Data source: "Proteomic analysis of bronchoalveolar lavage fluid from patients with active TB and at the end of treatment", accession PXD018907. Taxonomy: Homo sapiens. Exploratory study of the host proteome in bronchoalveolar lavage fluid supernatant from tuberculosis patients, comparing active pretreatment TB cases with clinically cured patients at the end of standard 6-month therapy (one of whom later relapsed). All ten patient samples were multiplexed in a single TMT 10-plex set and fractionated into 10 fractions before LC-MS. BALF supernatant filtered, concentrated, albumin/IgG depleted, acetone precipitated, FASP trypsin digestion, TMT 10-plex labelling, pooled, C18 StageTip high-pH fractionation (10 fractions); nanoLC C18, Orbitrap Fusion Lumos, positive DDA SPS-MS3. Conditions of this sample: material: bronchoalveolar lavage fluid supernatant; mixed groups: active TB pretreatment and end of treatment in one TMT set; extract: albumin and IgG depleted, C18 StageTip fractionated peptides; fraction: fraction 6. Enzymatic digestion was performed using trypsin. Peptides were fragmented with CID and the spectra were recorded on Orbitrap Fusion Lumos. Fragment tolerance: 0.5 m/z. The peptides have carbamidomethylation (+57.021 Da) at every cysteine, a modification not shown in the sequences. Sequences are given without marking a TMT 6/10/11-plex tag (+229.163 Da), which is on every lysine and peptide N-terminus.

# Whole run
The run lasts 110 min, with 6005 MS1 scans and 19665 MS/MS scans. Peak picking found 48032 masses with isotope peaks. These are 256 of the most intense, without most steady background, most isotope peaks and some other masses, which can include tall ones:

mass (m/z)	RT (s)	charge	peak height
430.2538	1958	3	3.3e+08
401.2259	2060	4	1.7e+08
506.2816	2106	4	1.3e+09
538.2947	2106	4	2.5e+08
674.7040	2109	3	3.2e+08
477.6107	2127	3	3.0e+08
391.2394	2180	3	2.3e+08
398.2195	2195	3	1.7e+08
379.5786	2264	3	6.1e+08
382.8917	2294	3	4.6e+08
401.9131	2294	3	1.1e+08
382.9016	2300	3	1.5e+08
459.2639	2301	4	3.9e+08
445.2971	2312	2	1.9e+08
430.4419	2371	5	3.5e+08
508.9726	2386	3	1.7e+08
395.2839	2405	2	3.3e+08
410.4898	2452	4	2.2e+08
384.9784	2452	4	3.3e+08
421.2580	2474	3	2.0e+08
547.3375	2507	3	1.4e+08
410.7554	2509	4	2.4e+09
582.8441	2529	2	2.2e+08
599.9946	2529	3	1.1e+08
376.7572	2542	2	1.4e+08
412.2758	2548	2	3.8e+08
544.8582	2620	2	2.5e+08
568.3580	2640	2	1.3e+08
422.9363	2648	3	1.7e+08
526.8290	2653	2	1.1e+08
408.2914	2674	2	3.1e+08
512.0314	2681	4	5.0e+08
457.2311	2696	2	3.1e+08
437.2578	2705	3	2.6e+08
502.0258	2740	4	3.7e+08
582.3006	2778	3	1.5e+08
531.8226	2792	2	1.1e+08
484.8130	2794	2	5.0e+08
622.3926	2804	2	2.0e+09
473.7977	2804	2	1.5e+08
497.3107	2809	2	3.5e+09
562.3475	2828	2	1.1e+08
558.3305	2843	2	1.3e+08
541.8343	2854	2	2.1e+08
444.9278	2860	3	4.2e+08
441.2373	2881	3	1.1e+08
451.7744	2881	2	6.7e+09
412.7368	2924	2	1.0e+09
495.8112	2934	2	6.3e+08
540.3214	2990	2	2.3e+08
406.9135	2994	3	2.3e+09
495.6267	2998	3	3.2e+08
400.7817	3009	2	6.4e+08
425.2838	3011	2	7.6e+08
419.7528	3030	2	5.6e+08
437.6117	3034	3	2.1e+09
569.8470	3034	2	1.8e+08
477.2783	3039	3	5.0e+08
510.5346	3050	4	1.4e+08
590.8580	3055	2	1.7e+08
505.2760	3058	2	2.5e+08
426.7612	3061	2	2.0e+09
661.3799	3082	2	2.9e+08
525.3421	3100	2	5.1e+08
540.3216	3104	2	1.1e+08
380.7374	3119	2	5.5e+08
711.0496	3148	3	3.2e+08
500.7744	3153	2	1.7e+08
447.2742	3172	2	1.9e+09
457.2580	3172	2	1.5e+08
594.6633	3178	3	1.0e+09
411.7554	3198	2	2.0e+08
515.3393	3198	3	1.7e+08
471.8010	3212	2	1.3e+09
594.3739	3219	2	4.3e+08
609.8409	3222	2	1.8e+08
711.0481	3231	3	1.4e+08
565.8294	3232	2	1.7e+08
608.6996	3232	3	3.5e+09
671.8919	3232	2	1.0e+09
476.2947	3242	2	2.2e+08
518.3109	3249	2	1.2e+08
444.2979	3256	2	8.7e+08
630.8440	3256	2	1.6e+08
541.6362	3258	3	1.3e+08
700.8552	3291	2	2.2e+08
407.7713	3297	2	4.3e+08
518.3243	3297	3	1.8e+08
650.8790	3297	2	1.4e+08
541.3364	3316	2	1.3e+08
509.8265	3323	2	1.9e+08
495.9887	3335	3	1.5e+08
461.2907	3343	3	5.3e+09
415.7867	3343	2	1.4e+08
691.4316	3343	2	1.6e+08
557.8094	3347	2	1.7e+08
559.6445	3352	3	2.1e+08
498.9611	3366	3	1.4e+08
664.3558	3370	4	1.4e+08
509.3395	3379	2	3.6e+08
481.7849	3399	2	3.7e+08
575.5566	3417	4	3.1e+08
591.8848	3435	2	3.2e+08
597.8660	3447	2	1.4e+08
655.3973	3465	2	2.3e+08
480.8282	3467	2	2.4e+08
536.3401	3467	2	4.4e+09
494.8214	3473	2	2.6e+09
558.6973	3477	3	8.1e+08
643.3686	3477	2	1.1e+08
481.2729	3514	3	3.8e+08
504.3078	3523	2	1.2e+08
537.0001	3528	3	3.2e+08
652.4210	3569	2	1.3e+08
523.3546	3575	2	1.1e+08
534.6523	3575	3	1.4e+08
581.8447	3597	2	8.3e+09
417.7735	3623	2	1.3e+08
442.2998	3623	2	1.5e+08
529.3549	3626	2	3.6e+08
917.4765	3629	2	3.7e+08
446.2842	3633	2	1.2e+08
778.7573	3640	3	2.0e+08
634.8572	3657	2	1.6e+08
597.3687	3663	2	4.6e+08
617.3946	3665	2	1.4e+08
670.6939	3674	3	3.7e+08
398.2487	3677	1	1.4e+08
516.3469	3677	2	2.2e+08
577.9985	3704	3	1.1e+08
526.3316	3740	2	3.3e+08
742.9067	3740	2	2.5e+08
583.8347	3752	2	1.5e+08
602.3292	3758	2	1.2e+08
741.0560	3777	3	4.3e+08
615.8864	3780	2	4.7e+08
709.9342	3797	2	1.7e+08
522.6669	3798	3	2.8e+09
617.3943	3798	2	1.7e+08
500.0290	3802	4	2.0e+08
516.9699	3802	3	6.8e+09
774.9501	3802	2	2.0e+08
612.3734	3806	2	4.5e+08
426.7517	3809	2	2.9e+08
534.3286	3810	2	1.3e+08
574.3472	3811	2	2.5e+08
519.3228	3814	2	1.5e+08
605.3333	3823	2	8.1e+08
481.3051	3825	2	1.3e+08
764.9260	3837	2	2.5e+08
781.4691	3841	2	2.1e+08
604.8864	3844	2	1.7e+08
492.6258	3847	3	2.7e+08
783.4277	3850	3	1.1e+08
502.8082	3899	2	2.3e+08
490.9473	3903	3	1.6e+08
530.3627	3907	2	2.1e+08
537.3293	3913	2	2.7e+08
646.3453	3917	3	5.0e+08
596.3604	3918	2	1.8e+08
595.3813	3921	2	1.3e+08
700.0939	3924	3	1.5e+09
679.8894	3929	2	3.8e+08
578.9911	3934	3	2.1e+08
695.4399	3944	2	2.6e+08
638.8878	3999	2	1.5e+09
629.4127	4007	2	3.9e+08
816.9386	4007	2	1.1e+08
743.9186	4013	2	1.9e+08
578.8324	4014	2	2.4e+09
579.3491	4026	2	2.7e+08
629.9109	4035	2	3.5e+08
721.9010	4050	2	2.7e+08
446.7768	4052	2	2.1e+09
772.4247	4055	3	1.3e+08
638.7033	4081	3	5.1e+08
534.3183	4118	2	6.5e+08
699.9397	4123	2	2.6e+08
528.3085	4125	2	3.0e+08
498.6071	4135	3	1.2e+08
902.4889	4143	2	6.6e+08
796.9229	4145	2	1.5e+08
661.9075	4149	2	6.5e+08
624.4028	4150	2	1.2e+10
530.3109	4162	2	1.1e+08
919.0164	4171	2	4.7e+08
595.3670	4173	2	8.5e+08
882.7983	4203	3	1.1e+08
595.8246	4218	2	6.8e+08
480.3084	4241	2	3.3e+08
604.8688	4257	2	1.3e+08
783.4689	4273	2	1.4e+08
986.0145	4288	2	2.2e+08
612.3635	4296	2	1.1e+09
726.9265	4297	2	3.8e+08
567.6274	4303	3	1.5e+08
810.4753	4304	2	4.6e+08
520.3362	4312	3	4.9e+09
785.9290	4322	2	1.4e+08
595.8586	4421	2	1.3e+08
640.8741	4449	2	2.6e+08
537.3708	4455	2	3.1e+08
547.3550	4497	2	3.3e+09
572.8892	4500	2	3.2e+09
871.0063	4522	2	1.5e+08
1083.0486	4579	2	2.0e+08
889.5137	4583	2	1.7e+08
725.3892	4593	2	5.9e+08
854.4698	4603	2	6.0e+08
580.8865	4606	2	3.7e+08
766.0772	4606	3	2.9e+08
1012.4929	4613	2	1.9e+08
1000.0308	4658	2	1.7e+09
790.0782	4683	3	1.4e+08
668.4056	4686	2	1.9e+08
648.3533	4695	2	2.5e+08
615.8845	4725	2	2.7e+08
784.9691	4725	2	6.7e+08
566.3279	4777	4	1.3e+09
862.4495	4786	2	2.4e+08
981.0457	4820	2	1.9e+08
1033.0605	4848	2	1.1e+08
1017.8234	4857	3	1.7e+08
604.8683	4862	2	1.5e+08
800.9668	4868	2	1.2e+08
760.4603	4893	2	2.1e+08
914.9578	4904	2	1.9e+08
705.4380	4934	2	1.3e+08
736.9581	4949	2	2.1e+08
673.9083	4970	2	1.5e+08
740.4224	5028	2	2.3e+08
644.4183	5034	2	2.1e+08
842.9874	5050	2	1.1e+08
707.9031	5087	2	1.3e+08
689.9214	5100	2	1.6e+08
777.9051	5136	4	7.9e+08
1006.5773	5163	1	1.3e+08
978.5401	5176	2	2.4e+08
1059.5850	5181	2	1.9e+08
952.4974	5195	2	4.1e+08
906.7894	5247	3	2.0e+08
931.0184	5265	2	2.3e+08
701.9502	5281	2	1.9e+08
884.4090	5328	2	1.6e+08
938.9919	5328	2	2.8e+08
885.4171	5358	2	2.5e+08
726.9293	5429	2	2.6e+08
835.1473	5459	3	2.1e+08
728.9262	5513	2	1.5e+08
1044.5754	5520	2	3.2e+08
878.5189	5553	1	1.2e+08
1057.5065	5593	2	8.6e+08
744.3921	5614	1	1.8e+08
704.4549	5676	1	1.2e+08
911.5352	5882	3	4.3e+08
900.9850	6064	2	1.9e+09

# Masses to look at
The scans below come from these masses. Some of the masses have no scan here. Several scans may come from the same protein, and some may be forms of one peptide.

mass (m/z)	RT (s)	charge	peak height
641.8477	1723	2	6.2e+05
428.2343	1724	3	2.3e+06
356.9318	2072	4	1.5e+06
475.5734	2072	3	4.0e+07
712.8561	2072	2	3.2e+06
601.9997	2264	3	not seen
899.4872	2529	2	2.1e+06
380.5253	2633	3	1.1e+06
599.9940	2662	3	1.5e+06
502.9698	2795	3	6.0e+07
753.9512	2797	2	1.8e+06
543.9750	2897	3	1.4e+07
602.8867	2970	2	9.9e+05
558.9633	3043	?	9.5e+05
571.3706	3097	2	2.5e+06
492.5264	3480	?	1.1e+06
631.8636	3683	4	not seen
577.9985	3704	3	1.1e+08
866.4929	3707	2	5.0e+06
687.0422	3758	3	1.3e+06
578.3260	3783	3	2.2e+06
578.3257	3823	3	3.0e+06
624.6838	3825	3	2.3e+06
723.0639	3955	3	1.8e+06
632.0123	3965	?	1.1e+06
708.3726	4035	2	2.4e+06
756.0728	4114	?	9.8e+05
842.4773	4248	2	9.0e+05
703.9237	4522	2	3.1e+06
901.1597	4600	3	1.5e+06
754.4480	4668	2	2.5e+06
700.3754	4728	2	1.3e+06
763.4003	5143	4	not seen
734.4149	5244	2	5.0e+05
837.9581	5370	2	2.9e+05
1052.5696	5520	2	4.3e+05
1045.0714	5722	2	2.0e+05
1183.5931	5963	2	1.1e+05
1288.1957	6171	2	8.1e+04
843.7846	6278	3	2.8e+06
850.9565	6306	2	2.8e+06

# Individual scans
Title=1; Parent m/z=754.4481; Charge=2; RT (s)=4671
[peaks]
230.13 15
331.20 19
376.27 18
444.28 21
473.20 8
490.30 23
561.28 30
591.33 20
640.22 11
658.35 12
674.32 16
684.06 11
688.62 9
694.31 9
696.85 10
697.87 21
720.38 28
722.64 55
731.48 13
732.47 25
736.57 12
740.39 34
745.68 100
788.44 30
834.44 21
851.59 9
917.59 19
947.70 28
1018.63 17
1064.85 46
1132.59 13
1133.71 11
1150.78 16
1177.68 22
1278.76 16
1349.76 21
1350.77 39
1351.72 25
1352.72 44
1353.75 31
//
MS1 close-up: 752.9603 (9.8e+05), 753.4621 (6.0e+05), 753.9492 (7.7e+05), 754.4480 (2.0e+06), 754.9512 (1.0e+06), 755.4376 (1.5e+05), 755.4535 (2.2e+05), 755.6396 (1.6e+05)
Shortlist:
- TIFENLANK (99%)
Source protein: Serotransferrin (TF, P02787)
Fragment assignments: b1 = 331.20, y1 = 376.27, b2 = 444.28, y2-17 = 473.20, y2 = 490.30, y3 = 561.28, b3 = 591.33, y4 = 674.32, b4 = 720.38, p-18(2+) = 745.68, y5 = 788.44, b5 = 834.44, y6 = 917.59, b7 = 1018.63, b8 = 1132.59, b8 M+1 = 1133.71, y8 = 1177.68

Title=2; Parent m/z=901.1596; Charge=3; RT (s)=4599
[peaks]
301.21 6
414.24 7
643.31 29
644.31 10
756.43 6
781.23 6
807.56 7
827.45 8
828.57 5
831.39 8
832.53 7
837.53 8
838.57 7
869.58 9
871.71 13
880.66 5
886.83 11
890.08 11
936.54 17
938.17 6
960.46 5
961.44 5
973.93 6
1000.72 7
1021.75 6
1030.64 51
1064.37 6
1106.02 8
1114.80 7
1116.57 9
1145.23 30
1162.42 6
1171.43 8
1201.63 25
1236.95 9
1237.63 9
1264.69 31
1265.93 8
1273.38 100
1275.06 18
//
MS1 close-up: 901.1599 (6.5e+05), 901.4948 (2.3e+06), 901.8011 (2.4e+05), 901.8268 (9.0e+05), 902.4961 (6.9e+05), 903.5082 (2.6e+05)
Shortlist:
- ALGGDLASINNKEEQQTIWR (99%)
Source protein: Macrophage mannose receptor 1 (MRC1, P22897)
Fragment assignments: b1 = 301.21, b2 = 414.24, b5 = 643.31, b5 M+1 = 644.31, b6 = 756.43, y10(2+) = 781.23, b7 = 827.45, b7 M+1 = 828.57, y6 = 831.39, b13(2+) = 871.71, y13(2+) = 938.17, y7 = 960.46, b16(2+) = 1064.37, b17(2+) = 1114.80, y17(2+) = 1116.57, b18(2+) = 1171.43, y19(2+) = 1201.63, b11-18 = 1237.63

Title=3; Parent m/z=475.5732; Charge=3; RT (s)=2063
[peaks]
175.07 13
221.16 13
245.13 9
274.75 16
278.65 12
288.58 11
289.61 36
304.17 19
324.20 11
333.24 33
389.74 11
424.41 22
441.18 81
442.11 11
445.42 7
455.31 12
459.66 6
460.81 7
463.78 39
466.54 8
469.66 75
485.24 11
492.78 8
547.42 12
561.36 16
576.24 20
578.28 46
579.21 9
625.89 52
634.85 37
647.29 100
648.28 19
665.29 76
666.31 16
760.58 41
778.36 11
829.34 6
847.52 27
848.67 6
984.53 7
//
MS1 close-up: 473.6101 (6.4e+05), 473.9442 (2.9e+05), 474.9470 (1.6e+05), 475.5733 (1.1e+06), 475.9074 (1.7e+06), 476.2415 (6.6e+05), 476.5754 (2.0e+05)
Shortlist:
- WCALSHHER (99%)
Source protein: Serotransferrin (TF, P02787)
Fragment assignments: y1 = 175.07, y3(2+) = 221.16, b2(2+) = 288.58, y4(2+) = 289.61, y2 = 304.17, y5-18(2+) or b3(2+) = 324.20, y5(2+) = 333.24, y6(2+) = 389.74, b5(2+) = 424.41, y3 = 441.18, y3 M+1 = 442.11, p-18(3+) = 469.66, b6(2+) = 492.78, b7(2+) = 561.36, b2 = 576.24, y4 = 578.28, y4 M+1 = 579.21, b8(2+) = 625.89, b3 = 647.29, b3 M+1 = 648.28, y5 = 665.29, y5 M+1 = 666.31, y6 = 778.36, b5-18 = 829.34, b5 = 847.52, b5 M+1 = 848.67, b6 = 984.53

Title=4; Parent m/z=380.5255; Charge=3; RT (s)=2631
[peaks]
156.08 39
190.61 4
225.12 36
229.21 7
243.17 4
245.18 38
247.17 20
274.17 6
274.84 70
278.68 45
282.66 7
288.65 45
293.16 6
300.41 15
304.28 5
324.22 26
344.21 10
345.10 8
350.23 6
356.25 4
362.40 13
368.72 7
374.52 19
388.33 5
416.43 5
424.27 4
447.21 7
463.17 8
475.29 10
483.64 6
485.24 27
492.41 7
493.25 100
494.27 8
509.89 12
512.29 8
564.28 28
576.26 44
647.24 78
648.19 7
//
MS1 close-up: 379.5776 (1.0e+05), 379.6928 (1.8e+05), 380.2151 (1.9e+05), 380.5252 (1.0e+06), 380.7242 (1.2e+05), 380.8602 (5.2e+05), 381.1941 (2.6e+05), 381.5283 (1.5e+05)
Relative to scan 3, the neutral mass is about 285.14 Da lighter. Recurring here: that scan's b2, b3 and b5(2+). Moved by the same mass, divided by the ion's charge: scan 3's y3 to 156.08 (y1 here), y4 to 293.16 (y2 here), y5(2+) to 190.61 (y3(2+) here), y6 to 493.25 (y4 here), y6(2+) to 247.17 (y4(2+) here).
Shortlist:
- WCALSHH (99%)
Source protein: Serotransferrin (TF, P02787)
Fragment assignments: y1 = 156.08, y3(2+) = 190.61, y4(2+) = 247.17, y5(2+) = 282.66, y2 = 293.16, b3(2+) = 324.22, p-18(3+) = 374.52, a1 = 388.33, b5(2+) = 424.27, y4 = 493.25, y4 M+1 = 494.27, y5 = 564.28, b2 = 576.26, b3 = 647.24, b3 M+1 = 648.19

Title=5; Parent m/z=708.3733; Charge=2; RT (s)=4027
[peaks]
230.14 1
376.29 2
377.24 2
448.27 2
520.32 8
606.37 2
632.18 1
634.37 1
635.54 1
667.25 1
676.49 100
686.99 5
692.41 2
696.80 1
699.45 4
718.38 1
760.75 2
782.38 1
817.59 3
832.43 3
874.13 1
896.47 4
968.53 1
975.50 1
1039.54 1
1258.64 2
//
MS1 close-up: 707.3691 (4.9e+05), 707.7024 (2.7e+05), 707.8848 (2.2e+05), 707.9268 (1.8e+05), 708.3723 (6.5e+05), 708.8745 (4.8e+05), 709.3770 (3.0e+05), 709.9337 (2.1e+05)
Shortlist:
- FAWM[Oxidation]DGSK (90%)
Source protein: Macrophage mannose receptor 1 (MRC1, P22897)
Fragment assignments: y1 = 376.29, b2 = 448.27, y3 = 520.32, a3 = 606.37, b3 = 634.37, p-18(2+) = 699.45, b5 = 896.47

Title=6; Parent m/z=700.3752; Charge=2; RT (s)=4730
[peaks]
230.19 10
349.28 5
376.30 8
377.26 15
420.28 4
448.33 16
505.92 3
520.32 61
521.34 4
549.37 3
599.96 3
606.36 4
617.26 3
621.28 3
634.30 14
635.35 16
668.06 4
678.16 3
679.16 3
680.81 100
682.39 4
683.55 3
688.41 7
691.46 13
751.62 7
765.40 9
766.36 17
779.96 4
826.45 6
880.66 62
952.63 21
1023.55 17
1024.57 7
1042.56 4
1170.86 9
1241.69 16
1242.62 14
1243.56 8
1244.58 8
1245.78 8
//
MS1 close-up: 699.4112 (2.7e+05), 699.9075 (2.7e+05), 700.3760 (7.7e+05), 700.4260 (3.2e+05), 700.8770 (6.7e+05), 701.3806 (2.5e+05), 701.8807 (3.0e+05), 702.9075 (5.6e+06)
Compared with scan 5, this peptide measures about 16.00 Da lighter. Shared peaks include that scan's b2, b3, y1 and y3.
Shortlist:
- FAWMDGSK (99%)
Source protein: Macrophage mannose receptor 1 (MRC1, P22897)
Fragment assignments: a1 = 349.28, y1 = 376.30, b1 = 377.26, a2 = 420.28, b2 = 448.33, y3 = 520.32, y3 M+1 = 521.34, a3 = 606.36, b3 = 634.30, y4 = 635.35, p-18(2+) = 691.46, b4 = 765.40, y5 = 766.36, y6 = 952.63, y7 = 1023.55

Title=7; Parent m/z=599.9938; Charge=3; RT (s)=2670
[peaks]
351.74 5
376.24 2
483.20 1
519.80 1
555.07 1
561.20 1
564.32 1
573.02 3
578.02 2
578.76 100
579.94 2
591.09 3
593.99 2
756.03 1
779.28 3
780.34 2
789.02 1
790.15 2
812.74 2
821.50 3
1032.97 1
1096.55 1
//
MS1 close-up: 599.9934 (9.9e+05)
Shortlist:
- KDSGFQM[Oxidation]NQLR (90%)
Source protein: Serotransferrin (TF, P02787)
Fragment assignments: b2(2+) = 351.74, y9 = 1096.55

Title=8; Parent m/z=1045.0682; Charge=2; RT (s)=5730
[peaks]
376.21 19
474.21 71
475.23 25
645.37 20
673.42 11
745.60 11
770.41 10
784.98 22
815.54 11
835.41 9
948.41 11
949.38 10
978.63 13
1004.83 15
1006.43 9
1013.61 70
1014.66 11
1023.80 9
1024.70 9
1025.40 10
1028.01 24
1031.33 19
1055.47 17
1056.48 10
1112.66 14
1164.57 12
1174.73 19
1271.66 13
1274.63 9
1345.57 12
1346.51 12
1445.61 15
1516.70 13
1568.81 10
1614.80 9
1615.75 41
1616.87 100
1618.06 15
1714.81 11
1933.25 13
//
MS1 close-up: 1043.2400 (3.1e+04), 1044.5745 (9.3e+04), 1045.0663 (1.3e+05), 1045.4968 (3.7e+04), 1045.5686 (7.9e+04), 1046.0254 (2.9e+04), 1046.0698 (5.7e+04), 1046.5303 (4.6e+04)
Shortlist:
- EDPQ[Deamidated]TFYYAVAVVK (95%)
Source protein: Serotransferrin (TF, P02787)
Fragment assignments: y1 = 376.21, b2 = 474.21, y4 = 645.37, y6 = 815.54, b6 = 948.41, y7 = 978.63, y9-17 = 1271.66, b8 = 1274.63, b9 = 1345.57, b9 M+1 = 1346.51, b12 = 1614.80, y12 = 1615.75

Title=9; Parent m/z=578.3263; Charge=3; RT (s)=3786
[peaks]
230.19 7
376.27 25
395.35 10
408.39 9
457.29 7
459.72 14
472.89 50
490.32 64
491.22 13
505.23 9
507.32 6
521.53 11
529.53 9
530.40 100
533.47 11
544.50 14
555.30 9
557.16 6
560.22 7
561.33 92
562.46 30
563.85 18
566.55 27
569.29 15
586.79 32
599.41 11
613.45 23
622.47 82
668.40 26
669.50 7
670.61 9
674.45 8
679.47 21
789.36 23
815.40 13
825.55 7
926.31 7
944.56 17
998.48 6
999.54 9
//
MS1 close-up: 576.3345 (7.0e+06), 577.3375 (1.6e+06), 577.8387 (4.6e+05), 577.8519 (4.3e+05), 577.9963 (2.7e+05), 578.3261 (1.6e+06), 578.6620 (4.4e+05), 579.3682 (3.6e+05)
Against scan 1, the neutral mass is about 225.08 Da heavier. Shared peaks include scan 1's y1, y2, y3 and y4.
Shortlist:
- HSTIFEN[Deamidated]LANK (99%)
Source protein: Serotransferrin (TF, P02787)
Fragment assignments: y1 = 376.27, y5(2+) = 395.35, b5(2+) = 408.39, y6(2+) = 459.72, b6(2+) = 472.89, y2 = 490.32, y2 M+1 = 491.22, b7(2+) = 530.40, y7(2+) = 533.47, b3 = 555.30, y3 = 561.33, y3 M+1 = 562.46, b8(2+) = 586.79, b9-18(2+) = 613.45, b9(2+) = 622.47, b4 = 668.40, b4 M+1 = 669.50, y4 = 674.45, b10(2+) = 679.47, y5 = 789.36, b5 = 815.40, b6 = 944.56

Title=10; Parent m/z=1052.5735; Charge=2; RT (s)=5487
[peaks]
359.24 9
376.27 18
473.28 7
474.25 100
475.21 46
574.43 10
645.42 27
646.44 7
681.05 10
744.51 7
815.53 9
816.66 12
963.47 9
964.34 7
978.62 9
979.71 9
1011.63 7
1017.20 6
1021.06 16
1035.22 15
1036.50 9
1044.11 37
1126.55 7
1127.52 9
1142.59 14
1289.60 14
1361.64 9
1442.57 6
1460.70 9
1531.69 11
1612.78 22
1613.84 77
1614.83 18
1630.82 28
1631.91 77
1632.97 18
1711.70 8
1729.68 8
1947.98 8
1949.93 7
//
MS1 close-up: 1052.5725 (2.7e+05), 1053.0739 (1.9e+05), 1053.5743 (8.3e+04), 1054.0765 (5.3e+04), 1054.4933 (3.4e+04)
Relative to scan 8, the neutral mass is about 15.01 Da heavier. The peaks in common include scan 8's b2, y1, y4, y6 and y7. Moved by the same mass: scan 8's b6 to 963.47, b8 to 1289.60, y12 to 1630.82.
Shortlist:
- EDP[Oxidation]QTFYYAVAVVK (70%)
- something else (30%)
Source protein: Serotransferrin (TF, P02787), if the peptide is right
Fragment assignments: b1 = 359.24, y1 = 376.27, b2 = 474.25, y3 = 574.43, y4 = 645.42, y4 M+1 = 646.44, y5 = 744.51, y6 = 815.53, b6 = 963.47, b6 M+1 = 964.34, y7 = 978.62, b7 = 1126.55, b8 = 1289.60, b10-17 = 1442.57, b12-17 = 1612.78, y12-17 = 1613.84, y12-17 M+1 = 1614.83, y12 = 1630.82, b13-17 = 1711.70

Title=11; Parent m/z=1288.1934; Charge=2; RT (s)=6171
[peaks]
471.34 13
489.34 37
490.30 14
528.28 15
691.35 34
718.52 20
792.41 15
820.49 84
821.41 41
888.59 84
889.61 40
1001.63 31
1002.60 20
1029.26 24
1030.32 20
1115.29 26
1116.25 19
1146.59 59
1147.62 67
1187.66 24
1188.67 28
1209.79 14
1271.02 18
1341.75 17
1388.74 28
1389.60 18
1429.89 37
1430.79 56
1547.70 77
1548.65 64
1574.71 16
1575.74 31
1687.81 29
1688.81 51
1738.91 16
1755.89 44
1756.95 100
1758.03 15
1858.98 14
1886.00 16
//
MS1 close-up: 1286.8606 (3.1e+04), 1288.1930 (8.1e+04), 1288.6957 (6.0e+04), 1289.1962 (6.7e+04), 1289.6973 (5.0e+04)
Shortlist:
- QLGYEPNDELWIGLNDIK (99%)
Source protein: Macrophage mannose receptor 1 (MRC1, P22897)
Fragment assignments: b2 = 471.34, y2 = 489.34, y2 M+1 = 490.30, b3 = 528.28, b4 = 691.35, y4 = 718.52, a5 = 792.41, b5 = 820.49, b5 M+1 = 821.41, y6 = 888.59, y6 M+1 = 889.61, y7 = 1001.63, y7 M+1 = 1002.60, b8 = 1146.59, y8 = 1187.66, b10 = 1388.74, b10 M+1 = 1389.60, y10 = 1429.89, b11 = 1574.71, b12 = 1687.81, y13-17 = 1738.91, y13 = 1755.89

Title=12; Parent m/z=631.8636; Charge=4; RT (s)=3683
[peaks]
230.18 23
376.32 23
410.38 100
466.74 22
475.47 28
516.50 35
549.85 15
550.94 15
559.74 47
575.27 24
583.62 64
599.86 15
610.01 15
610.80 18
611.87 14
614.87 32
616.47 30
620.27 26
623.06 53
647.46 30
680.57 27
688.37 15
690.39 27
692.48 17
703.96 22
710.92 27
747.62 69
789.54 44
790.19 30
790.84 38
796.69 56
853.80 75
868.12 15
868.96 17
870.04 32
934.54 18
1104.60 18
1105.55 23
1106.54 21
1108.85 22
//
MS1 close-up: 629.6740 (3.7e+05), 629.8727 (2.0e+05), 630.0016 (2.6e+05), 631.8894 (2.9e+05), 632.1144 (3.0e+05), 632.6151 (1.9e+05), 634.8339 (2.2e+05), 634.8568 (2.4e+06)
Shortlist:
- RNFGDLVSIQSESEKK (99%)
Source protein: Macrophage mannose receptor 1 (MRC1, P22897)
Fragment assignments: y1 = 376.32, b5(2+) = 410.38, b6(2+) = 466.74, y4(2+) = 475.47, b7(2+) = 516.50, b8-18(2+) = 550.94, b8(2+) = 559.74, y6(2+) = 583.62, b9(2+) = 616.47, b3 = 647.46, b10(2+) = 680.57, y8(2+) = 703.96, y9(2+) = 747.62, y10(2+) = 796.69, y11(2+) = 853.80

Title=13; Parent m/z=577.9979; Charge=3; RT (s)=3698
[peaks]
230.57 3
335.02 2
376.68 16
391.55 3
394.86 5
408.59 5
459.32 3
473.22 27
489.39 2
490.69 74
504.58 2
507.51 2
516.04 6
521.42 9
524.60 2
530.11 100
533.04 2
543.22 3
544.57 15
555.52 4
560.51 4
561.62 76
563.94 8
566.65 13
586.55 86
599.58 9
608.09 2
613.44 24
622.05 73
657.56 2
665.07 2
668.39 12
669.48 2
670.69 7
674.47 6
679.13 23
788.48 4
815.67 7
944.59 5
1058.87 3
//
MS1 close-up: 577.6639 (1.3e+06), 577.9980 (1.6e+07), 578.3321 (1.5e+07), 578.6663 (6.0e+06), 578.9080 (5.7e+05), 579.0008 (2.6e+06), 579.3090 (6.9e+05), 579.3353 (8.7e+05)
Against scan 9, this peptide measures about 0.99 Da lighter. Recurring here: that scan's b9(2+), b10(2+), y1, y2, y3, y5(2+), y6(2+) and y7(2+).
Shortlist:
- HSTIFENLANK (99%)
Source protein: Serotransferrin (TF, P02787)
Fragment assignments: y1 = 376.68, y5(2+) = 394.86, b5(2+) = 408.59, y6(2+) = 459.32, b6(2+) = 473.22, y2 = 490.69, b7(2+) = 530.11, y7(2+) = 533.04, y3-17 = 544.57, b3 = 555.52, y3 = 561.62, b8(2+) = 586.55, b9(2+) = 622.05, b4 = 668.39, b4 M+1 = 669.48, b10(2+) = 679.13, y5 = 788.48, b5 = 815.67, b6 = 944.59, b7 = 1058.87

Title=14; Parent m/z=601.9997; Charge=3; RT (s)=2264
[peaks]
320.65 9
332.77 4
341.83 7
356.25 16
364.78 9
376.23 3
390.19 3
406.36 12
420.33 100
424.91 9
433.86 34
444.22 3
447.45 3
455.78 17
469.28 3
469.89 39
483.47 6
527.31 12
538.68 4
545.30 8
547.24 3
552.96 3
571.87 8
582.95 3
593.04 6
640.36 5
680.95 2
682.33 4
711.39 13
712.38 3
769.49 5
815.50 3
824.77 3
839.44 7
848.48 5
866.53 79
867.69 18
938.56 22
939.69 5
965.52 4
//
Shortlist:
- CHLAQVPSHTVVAR (99%)
Source protein: Serotransferrin (TF, P02787)
Fragment assignments: b3(2+) = 320.65, y6(2+) = 341.83, b4(2+) = 356.25, b1 = 390.19, b5(2+) = 420.33, y8-18(2+) = 424.91, y8(2+) = 433.86, y4 = 444.22, b6(2+) = 469.89, y9(2+) = 483.47, b2 = 527.31, y5 = 545.30, y10(2+) = 547.24, y11(2+) = 582.95, b3 = 640.36, b10(2+) = 680.95, y6 = 682.33, b4 = 711.39, b4 M+1 = 712.38, y7 = 769.49, b13(2+) = 815.50, b5 = 839.44, y8-18 = 848.48, y8 = 866.53, y8 M+1 = 867.69, b6 = 938.56, b6 M+1 = 939.69, y9 = 965.52

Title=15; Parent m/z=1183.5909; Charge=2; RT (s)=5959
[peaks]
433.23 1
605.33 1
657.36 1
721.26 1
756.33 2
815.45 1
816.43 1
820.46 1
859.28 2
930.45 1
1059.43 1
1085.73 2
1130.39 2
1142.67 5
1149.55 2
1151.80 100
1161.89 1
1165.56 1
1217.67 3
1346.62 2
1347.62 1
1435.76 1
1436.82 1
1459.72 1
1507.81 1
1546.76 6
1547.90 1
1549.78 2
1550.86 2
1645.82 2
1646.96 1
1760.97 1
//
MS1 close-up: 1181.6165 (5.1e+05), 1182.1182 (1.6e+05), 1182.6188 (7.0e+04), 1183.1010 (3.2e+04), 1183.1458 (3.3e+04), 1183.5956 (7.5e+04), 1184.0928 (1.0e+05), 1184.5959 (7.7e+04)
Shortlist:
- M[Oxidation]GSSLVSIESAAESSFLSYR (90%)
Source protein: Macrophage mannose receptor 1 (MRC1, P22897)
Fragment assignments: y7 = 859.28, y11 = 1217.67, y14 = 1546.76, y14 M+1 = 1547.90, y15 = 1645.82, y15 M+1 = 1646.96

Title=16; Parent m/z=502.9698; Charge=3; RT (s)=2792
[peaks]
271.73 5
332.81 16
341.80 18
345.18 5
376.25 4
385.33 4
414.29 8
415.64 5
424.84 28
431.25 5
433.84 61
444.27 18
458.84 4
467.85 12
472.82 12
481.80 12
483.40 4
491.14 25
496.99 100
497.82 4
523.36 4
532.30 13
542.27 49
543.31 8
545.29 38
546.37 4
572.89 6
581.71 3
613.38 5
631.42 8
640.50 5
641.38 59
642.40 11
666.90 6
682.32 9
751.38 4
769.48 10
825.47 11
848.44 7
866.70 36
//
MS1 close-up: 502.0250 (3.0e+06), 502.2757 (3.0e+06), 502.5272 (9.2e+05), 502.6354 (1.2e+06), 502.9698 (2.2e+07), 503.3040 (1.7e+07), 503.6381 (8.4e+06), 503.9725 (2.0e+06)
Relative to scan 14, this peptide measures about 297.09 Da lighter. Shared peaks include that scan's y4, y5, y6, y6(2+), y7, y8(2+) and y9(2+). Shifted by that mass, divided by the ion's charge: scan 14's b4 to 414.29 (b2 here), b5 to 542.27 (b3 here), b6 to 641.38 (b4 here), b10(2+) to 532.30 (b8(2+) here), b13(2+) to 666.90 (b11(2+) here).
Shortlist:
- LAQVPSHTVVAR (99%)
Source protein: Serotransferrin (TF, P02787)
Fragment assignments: y6-18(2+) = 332.81, y6(2+) = 341.80, y3 = 345.18, y7-18(2+) = 376.25, y7(2+) = 385.33, b2 = 414.29, y8-18(2+) = 424.84, y8(2+) = 433.84, y4 = 444.27, b7-18(2+) = 472.82, b7(2+) = 481.80, y9(2+) = 483.40, p-18(3+) = 496.99, b8-18(2+) = 523.36, b8(2+) = 532.30, b3 = 542.27, b3 M+1 = 543.31, y5 = 545.29, y5 M+1 = 546.37, b9-18(2+) = 572.89, a4 = 613.38, b10(2+) = 631.42, b4 = 641.38, b4 M+1 = 642.40, b11(2+) = 666.90, y6 = 682.32, y7-18 = 751.38, y7 = 769.48, b6 = 825.47, y8-18 = 848.44

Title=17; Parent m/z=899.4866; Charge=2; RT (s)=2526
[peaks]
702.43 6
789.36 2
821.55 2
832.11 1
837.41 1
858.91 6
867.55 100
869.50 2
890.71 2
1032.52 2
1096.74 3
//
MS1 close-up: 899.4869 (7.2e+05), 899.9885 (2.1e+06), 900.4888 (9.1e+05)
Shortlist:
- KDSGFQM[Oxidation]NQLR (60%)
- something else (40%)
Source protein: Serotransferrin (TF, P02787), if the peptide is right
Fragment assignments: b2 = 702.43, p-18(2+) = 890.71, y9 = 1096.74

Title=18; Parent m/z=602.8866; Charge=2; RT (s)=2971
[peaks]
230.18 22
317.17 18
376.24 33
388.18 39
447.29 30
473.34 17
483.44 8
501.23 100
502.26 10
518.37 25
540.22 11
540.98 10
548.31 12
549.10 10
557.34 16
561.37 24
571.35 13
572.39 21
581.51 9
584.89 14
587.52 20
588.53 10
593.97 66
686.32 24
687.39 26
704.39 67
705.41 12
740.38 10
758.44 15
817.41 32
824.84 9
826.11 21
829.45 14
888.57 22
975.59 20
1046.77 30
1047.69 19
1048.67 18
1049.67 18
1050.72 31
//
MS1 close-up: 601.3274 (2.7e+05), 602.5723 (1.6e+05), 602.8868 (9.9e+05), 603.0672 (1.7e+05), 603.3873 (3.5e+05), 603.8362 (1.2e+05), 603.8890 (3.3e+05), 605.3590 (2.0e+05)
Shortlist:
- SAIVSAAK (99%)
Source protein: Cytosol aminopeptidase (LAP3, P28838)
Fragment assignments: b1 = 317.17, y1 = 376.24, b2 = 388.18, y2 = 447.29, a3 = 473.34, b3 = 501.23, b3 M+1 = 502.26, y3 = 518.37, a4 = 572.39, p-18(2+) = 593.97, b5 = 687.39, y5 = 704.39, y5 M+1 = 705.41, b6-18 = 740.38, b6 = 758.44, y6 = 817.41, b7 = 829.45, y7 = 888.57

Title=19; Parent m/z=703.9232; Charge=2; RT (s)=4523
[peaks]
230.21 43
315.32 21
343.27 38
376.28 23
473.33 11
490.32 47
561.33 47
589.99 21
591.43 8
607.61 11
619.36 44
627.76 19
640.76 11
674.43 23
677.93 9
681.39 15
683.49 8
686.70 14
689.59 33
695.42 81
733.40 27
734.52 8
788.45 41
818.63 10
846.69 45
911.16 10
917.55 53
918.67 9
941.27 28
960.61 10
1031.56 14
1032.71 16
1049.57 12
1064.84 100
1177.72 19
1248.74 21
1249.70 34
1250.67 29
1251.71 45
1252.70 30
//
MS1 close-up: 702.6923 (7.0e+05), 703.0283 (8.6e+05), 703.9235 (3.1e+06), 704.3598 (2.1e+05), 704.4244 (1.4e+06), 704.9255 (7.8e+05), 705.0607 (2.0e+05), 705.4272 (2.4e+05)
Against scan 1, the neutral mass is about 101.05 Da lighter. Recurring here: that scan's y1, y3, y4, y5 and y6. Shifted by that mass: scan 1's b2 to 343.27 (b1 here), b4 to 619.36 (b3 here), b5 to 733.40 (b4 here), b8 to 1031.56 (b7 here).
Shortlist:
- IFENLANK (99%)
Source protein: Serotransferrin (TF, P02787)
Fragment assignments: a1 = 315.32, b1 = 343.27, y1 = 376.28, y2-17 or b2-17 = 473.33, y2 or b2 = 490.32, y3 = 561.33, a3 = 591.43, b3 = 619.36, y4 = 674.43, b4 = 733.40, b4 M+1 = 734.52, y5 = 788.45, b5 = 846.69, y6 = 917.55, y6 M+1 = 918.67, b7 = 1031.56, y7 = 1064.84

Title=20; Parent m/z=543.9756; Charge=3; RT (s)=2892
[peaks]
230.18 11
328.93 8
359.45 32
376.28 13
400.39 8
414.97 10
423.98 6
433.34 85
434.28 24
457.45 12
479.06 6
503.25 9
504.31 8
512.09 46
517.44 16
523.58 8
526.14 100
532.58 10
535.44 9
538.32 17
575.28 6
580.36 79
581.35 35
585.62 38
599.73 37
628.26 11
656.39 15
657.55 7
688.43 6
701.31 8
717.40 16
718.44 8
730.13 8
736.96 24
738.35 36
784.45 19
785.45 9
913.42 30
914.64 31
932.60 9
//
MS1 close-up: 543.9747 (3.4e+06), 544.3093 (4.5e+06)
Shortlist:
- LNQAQEHFGK (99%)
Source protein: Serotransferrin (TF, P02787)
Fragment assignments: b4(2+) = 328.93, y4(2+) = 359.45, y1 = 376.28, y5-18(2+) = 414.97, y2 = 433.34, y2 M+1 = 434.28, b6(2+) = 457.45, y7(2+) = 523.58, b7(2+) = 526.14, p-18(3+) = 538.32, y3 = 580.36, y3 M+1 = 581.35, b8(2+) = 599.73, b4 = 656.39, b4 M+1 = 657.55, y4 = 717.40, y4 M+1 = 718.44, b5 = 784.45, b5 M+1 = 785.45, b6 = 913.42

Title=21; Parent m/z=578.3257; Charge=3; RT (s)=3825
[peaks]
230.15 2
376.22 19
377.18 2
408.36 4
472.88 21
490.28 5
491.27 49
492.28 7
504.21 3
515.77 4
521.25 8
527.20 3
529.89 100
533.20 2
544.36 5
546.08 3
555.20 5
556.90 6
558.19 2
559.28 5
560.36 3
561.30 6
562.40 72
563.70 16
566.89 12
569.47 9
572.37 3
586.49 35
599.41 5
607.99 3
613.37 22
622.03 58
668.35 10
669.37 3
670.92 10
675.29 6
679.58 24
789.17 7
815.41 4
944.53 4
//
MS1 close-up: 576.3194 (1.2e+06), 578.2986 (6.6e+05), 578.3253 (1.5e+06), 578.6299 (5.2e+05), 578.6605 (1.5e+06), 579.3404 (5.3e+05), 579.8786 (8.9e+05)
The same precursor as scan 9. A modification may sit on another residue here, which would move the fragments between the two sites. The peaks in common include that scan's b5(2+), b6, b6(2+), b8(2+), b9(2+), b10(2+), y1 and y7(2+).
Shortlist:
- HSTIFENLAN[Deamidated]K (98%)
Source protein: Serotransferrin (TF, P02787)
Fragment assignments: y1 = 376.22, y1 M+1 = 377.18, b5(2+) = 408.36, b6(2+) = 472.88, y2 = 491.27, y2 M+1 = 492.28, a3 = 527.20, b7(2+) = 529.89, y7(2+) = 533.20, y3-18 = 544.36, b3 = 555.20, y3 = 562.40, b8(2+) = 586.49, b9(2+) = 622.03, b4 = 668.35, b4 M+1 = 669.37, b10(2+) = 679.58, b5 = 815.41, b6 = 944.53

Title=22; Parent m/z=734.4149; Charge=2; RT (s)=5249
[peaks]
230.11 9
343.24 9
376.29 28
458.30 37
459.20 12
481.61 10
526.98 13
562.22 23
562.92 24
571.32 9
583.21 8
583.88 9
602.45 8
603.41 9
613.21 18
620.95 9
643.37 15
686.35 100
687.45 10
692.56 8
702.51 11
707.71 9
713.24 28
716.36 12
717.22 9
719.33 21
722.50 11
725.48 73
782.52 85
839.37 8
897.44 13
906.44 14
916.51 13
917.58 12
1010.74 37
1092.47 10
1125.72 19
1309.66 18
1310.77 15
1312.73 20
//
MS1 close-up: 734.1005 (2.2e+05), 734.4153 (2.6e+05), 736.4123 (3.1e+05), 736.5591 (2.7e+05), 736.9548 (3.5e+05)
Shortlist:
- LDLDGYWK (99%)
Source protein: Macrophage mannose receptor 1 (MRC1, P22897)
Fragment assignments: b1 = 343.24, y1 = 376.29, b2 = 458.30, b2 M+1 = 459.20, y2 = 562.22, b3 = 571.32, b4 = 686.35, b4 M+1 = 687.45, y4 = 782.52, y5 = 897.44, b6 = 906.44, y6 = 1010.74, b7 = 1092.47, y7 = 1125.72

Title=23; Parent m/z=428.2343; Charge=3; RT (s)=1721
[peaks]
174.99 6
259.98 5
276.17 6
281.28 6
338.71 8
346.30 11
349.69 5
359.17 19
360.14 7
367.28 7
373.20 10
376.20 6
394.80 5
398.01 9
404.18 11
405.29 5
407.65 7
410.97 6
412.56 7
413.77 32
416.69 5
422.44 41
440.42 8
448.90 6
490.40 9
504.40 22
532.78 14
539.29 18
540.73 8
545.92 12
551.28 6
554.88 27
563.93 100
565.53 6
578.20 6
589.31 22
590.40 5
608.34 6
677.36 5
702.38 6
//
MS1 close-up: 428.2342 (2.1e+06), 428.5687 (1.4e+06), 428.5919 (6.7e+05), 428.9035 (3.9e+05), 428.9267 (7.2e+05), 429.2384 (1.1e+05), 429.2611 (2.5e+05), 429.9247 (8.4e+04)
Shortlist:
- RGYICQTR (99%)
Source protein: Macrophage mannose receptor 1 (MRC1, P22897)
Fragment assignments: y1 = 174.99, y2 = 276.17, y3 = 404.18, p-18(3+) = 422.44, b6(2+) = 504.40, b7-18(2+) = 545.92, b7(2+) = 554.88, y4 = 563.93, a3 = 578.20, b3-17 = 589.31, b3-17 M+1 = 590.40, y5 = 677.36

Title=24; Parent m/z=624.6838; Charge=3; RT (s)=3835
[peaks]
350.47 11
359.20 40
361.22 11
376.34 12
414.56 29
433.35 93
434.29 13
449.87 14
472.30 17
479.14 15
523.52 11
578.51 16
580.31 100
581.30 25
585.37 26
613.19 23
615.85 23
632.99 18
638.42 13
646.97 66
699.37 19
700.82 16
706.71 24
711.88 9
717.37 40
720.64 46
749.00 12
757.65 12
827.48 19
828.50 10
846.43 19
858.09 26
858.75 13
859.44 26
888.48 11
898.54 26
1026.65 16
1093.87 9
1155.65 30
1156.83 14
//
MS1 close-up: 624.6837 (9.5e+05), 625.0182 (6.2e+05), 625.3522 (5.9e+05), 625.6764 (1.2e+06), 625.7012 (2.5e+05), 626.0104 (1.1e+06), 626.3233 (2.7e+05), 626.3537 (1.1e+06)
Against scan 20, the neutral mass is about 242.12 Da heavier. Recurring here: scan 20's y1, y2, y3, y4 and y7(2+). Moved by the same mass, divided by the ion's charge: that scan's b4 to 898.54 (b6 here), b4(2+) to 449.87 (b6(2+) here), b5 to 1026.65 (b7 here), b6 to 1155.65 (b8 here), b7(2+) to 646.97 (b9(2+) here).
Shortlist:
- ELLNQAQEHFGK (99%)
Source protein: Serotransferrin (TF, P02787)
Fragment assignments: b1 = 359.20, y1 = 376.34, y2 = 433.35, y2 M+1 = 434.29, b6(2+) = 449.87, b2 = 472.30, y7(2+) = 523.52, b8(2+) or y8-18(2+) = 578.51, y3 = 580.31, y3 M+1 = 581.30, b3 = 585.37, b9(2+) = 646.97, b4 or y4-18 = 699.37, y10(2+) = 700.82, y4 = 717.37, b10(2+) = 720.64, b11(2+) = 749.00, y11(2+) = 757.65, b5 = 827.48, y5 = 846.43, b6 = 898.54, b7 = 1026.65, b8 = 1155.65, b8 M+1 = 1156.83

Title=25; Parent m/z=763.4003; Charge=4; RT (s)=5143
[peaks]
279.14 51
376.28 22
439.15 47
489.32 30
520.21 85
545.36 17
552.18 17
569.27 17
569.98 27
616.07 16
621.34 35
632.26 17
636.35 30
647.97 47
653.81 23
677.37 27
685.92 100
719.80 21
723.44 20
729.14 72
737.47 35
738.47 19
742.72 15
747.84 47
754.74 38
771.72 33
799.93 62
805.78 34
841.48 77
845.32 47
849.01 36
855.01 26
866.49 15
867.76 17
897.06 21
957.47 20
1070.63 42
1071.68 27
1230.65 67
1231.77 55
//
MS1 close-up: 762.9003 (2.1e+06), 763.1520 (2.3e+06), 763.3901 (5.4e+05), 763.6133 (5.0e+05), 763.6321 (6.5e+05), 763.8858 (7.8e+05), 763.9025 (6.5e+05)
Shortlist: unidentified

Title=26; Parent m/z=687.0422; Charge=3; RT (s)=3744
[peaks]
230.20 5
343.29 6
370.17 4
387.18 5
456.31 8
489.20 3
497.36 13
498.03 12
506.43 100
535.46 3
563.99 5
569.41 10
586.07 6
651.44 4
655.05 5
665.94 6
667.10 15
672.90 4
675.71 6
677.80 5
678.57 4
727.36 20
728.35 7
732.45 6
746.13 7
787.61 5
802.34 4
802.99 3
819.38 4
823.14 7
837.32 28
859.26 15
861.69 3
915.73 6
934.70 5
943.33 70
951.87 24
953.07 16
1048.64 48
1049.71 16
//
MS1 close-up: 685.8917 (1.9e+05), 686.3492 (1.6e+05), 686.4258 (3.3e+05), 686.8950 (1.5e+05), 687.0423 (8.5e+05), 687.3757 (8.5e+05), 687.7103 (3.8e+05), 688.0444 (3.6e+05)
Shortlist:
- LLIYSNN[Deamidated]QRPSGVPDR (98%)
Source protein: Immunoglobulin lambda variable 1-47 (IGLV1-47, P01700) (or a close relative)
Fragment assignments: b1 = 343.29, y3-17 = 370.17, y3 = 387.18, b2 = 456.31, y9-18(2+) = 497.36, y9-17(2+) or y13(3+) = 498.03, y9(2+) = 506.43, y10(2+) = 563.99, b3 = 569.41, b9(2+) = 667.10, y7 = 727.36, y7 M+1 = 728.35, b4 = 732.45, y13(2+) = 746.13, b12(2+) = 787.61, y14(2+) = 802.34, b5 = 819.38, b13(2+) = 837.32, y15(2+) = 859.26, b15(2+) = 943.33, b7 = 1048.64, b7 M+1 = 1049.71

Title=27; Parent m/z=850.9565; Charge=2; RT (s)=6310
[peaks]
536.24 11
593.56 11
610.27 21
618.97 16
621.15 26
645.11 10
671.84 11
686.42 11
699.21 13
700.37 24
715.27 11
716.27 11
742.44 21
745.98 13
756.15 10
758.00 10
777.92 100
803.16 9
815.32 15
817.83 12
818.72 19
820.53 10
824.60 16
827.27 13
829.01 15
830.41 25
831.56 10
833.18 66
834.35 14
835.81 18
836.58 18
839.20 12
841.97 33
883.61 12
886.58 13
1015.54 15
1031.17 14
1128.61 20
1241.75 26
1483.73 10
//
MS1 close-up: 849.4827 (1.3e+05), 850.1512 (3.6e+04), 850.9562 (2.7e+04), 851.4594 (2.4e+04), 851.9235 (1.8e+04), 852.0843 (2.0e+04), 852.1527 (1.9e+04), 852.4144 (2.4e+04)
Shortlist:
- EDLIWELLNQAQ (99%)
Source protein: Serotransferrin (TF, P02787)
Fragment assignments: y6 = 686.42, b4 = 700.37, y7 = 815.32, p-18(2+) = 841.97, b5 = 886.58, b6 = 1015.54, b7 = 1128.61, b8 = 1241.75, b10 = 1483.73

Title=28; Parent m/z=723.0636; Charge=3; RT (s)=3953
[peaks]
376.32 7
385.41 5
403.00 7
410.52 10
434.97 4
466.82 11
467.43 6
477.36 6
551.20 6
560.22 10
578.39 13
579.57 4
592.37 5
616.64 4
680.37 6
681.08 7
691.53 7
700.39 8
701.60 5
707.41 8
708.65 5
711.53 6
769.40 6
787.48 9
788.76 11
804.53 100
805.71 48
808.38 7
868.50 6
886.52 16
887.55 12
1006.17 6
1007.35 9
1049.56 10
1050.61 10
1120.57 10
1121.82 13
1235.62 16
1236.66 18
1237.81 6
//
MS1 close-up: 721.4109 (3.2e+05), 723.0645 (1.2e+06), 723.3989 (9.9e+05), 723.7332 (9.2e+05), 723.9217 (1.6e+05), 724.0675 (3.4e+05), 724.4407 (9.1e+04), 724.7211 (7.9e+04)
Against scan 12, this peptide measures about 357.26 Da lighter. The peaks in common include that scan's b5(2+), b6(2+), b9(2+), b10(2+) and y1.
Shortlist:
- RNFGDLVSIQSESEK (98%)
Source protein: Macrophage mannose receptor 1 (MRC1, P22897)
Fragment assignments: y1 = 376.32, b5(2+) = 410.52, b6(2+) = 466.82, y3 = 592.37, b9(2+) = 616.64, b10(2+) = 680.37, b12(2+) = 788.76, y5 = 808.38, y7 = 1049.56, y9 = 1235.62

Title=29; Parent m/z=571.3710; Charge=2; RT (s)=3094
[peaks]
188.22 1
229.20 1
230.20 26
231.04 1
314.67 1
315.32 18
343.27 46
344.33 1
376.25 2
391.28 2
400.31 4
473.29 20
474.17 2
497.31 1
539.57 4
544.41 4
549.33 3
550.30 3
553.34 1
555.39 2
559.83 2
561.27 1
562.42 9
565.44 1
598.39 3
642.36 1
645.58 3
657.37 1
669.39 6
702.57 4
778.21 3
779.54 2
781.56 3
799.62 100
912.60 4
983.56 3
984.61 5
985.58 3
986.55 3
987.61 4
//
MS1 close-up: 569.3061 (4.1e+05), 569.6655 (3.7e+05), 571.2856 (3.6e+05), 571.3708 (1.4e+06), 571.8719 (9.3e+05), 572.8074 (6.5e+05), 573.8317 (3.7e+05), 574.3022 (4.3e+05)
Shortlist:
- LPGTAPK (99%)
Source protein: Immunoglobulin lambda variable 1-47 (IGLV1-47, P01700) (or a close relative)
Fragment assignments: a1 = 315.32, b1 = 343.27, y1 = 376.25, y6(2+) = 400.31, y2 = 473.29, y2 M+1 = 474.17, b3 = 497.31, y3 = 544.41, p-18(2+) = 562.42, b4 = 598.39, y4 = 645.58, b5 = 669.39, y5 = 702.57, y6-18 = 781.56, y6 = 799.62

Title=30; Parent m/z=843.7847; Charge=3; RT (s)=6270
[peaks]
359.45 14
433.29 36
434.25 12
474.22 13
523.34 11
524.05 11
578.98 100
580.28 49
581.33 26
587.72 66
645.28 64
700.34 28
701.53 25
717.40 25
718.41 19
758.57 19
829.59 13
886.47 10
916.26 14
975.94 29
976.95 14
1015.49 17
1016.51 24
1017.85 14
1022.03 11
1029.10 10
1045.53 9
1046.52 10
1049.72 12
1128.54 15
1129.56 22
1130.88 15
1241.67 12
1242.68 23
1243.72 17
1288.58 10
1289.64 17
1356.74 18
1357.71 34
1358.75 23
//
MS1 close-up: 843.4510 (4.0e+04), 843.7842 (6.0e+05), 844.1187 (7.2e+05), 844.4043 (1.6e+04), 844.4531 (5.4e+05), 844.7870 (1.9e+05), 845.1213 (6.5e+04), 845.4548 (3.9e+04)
Against scan 24, this peptide measures about 657.30 Da heavier. Shared peaks include that scan's y2, y3, y4 and y7(2+). Moved by the same mass, divided by the ion's charge: scan 24's b9(2+) to 975.94 (b14(2+) here).
Shortlist:
- EDLIWELLN[Deamidated]QAQEHFGK (85%)
- EDLIWELLNQ[Deamidated]AQEHFGK (10%)
The fragments leave the site open.
Source protein: Serotransferrin (TF, P02787)
Fragment assignments (top candidate): y4(2+) = 359.45, y2 = 433.29, y2 M+1 = 434.25, b2 = 474.22, y7(2+) = 523.34, y3 = 580.28, y8(2+) = 587.72, y9(2+) = 645.28, b4 = 700.34, y4 = 717.40, b5 = 886.47, b14(2+) = 975.94, b6 = 1015.49, y7 = 1045.53, b7 = 1128.54, b8 = 1241.67, y9 = 1288.58, b9 = 1356.74

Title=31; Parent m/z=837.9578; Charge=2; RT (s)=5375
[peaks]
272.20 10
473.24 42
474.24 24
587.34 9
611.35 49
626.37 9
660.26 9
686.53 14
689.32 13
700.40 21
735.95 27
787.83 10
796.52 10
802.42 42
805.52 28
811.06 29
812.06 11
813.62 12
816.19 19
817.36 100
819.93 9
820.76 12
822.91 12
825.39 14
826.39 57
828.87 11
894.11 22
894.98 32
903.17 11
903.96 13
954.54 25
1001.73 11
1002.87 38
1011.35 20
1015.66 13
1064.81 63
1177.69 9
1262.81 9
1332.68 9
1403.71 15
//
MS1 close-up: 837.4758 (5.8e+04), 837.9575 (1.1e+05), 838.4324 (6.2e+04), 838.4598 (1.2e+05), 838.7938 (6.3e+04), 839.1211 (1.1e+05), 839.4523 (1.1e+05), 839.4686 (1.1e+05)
Shortlist:
- IGLLYCDLPEPR (55%)
- something else (45%)
Source protein: Serotransferrin (TF, P02787), if the peptide is right
Fragment assignments: y2 = 272.20, y5 = 611.35, b4 = 626.37, p-18(2+) = 828.87, b7 = 1064.81, b8 = 1177.69, y11 = 1332.68, b10 = 1403.71

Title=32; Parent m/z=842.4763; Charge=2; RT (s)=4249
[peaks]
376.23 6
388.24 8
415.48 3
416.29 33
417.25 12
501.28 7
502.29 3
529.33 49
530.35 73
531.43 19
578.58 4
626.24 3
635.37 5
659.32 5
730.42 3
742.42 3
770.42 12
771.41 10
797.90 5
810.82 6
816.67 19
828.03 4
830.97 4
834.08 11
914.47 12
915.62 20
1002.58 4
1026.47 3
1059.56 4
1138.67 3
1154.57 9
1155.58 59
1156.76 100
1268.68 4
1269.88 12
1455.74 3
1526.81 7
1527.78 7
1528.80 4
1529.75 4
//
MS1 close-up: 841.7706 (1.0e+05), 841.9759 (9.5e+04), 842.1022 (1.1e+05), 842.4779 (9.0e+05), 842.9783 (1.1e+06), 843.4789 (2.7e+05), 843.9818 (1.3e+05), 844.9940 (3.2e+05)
Shortlist:
- WLPGSPSAEPGK (99%)
Source protein: Macrophage mannose receptor 1 (MRC1, P22897)
Fragment assignments: y1 = 376.23, a1 = 388.24, b1 = 416.29, b1 M+1 = 417.25, b2 = 529.33, y3 = 530.35, y3 M+1 = 531.43, y10(2+) = 578.58, y4 = 659.32, y5 = 730.42, a5 = 742.42, b5 = 770.42, y7 = 914.47, y10-17 = 1138.67, b9 = 1154.57, y10 = 1155.58, y11 = 1268.68

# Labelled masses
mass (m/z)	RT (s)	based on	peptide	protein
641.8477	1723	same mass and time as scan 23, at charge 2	RGYICQTR	MRC1
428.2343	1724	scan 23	RGYICQTR	MRC1
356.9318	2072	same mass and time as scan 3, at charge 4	WCALSHHER	TF
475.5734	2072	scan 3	WCALSHHER	TF
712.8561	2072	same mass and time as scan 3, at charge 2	WCALSHHER	TF
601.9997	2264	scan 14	CHLAQVPSHTVVAR	TF
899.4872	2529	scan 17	KDSGFQM[Oxidation]NQLR (uncertain)	TF, if the peptide is right
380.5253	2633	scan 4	WCALSHH	TF
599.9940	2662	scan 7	KDSGFQM[Oxidation]NQLR	TF
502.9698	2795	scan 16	LAQVPSHTVVAR	TF
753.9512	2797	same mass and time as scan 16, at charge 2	LAQVPSHTVVAR	TF
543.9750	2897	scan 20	LNQAQEHFGK	TF
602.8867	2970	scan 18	SAIVSAAK	LAP3
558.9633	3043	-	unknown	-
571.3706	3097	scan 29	LPGTAPK	IGLV1-47 (or a close relative)
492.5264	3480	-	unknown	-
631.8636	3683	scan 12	RNFGDLVSIQSESEKK	MRC1
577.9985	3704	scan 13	HSTIFENLANK	TF
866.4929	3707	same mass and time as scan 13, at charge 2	HSTIFENLANK	TF
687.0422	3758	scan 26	LLIYSNN[Deamidated]QRPSGVPDR	IGLV1-47 (or a close relative)
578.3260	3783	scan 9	HSTIFEN[Deamidated]LANK	TF
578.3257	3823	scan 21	HSTIFENLAN[Deamidated]K	TF
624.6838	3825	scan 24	ELLNQAQEHFGK	TF
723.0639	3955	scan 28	RNFGDLVSIQSESEK	MRC1
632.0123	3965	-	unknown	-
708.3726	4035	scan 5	FAWM[Oxidation]DGSK	MRC1
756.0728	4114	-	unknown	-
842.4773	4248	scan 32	WLPGSPSAEPGK	MRC1
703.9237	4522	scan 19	IFENLANK	TF
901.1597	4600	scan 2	ALGGDLASINNKEEQQTIWR	MRC1
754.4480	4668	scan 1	TIFENLANK	TF
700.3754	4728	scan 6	FAWMDGSK	MRC1
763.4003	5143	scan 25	unknown	-
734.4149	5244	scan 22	LDLDGYWK	MRC1
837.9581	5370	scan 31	IGLLYCDLPEPR (uncertain)	TF, if the peptide is right
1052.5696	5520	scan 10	EDP[Oxidation]QTFYYAVAVVK (uncertain)	TF, if the peptide is right
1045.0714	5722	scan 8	EDPQ[Deamidated]TFYYAVAVVK	TF
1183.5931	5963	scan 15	M[Oxidation]GSSLVSIESAAESSFLSYR	MRC1
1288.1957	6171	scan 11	QLGYEPNDELWIGLNDIK	MRC1
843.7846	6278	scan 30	EDLIWELLN[Deamidated]QAQEHFGK (site uncertain)	TF
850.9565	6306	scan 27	EDLIWELLNQAQ	TF

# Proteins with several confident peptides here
- Scans 1, 3, 4, 7, 8, 9, 13, 14, 16, 19, 20, 21, 24, 27 and 30: 13 peptides of Serotransferrin (TF, P02787). These scans cover residues 108-132, 226-236, 260-273, 279-295 and 363-371 of its 698 residues. Scans 10, 17 and 31 may belong here too.
- Scans 2, 5, 6, 11, 12, 15, 22, 23, 28 and 32: 9 peptides of Macrophage mannose receptor 1 (MRC1, P22897). These scans cover residues 303-314, 413-430, 682-701, 830-845, 872-879, 1075-1082, 1193-1200 and 1266-1285 of its 1456 residues.
- Scans 26 and 29: 2 peptides of Immunoglobulin lambda variable 1-47 (IGLV1-47, P01700). These scans cover residues 59-81 of its 117 residues. Each could also come from a close relative.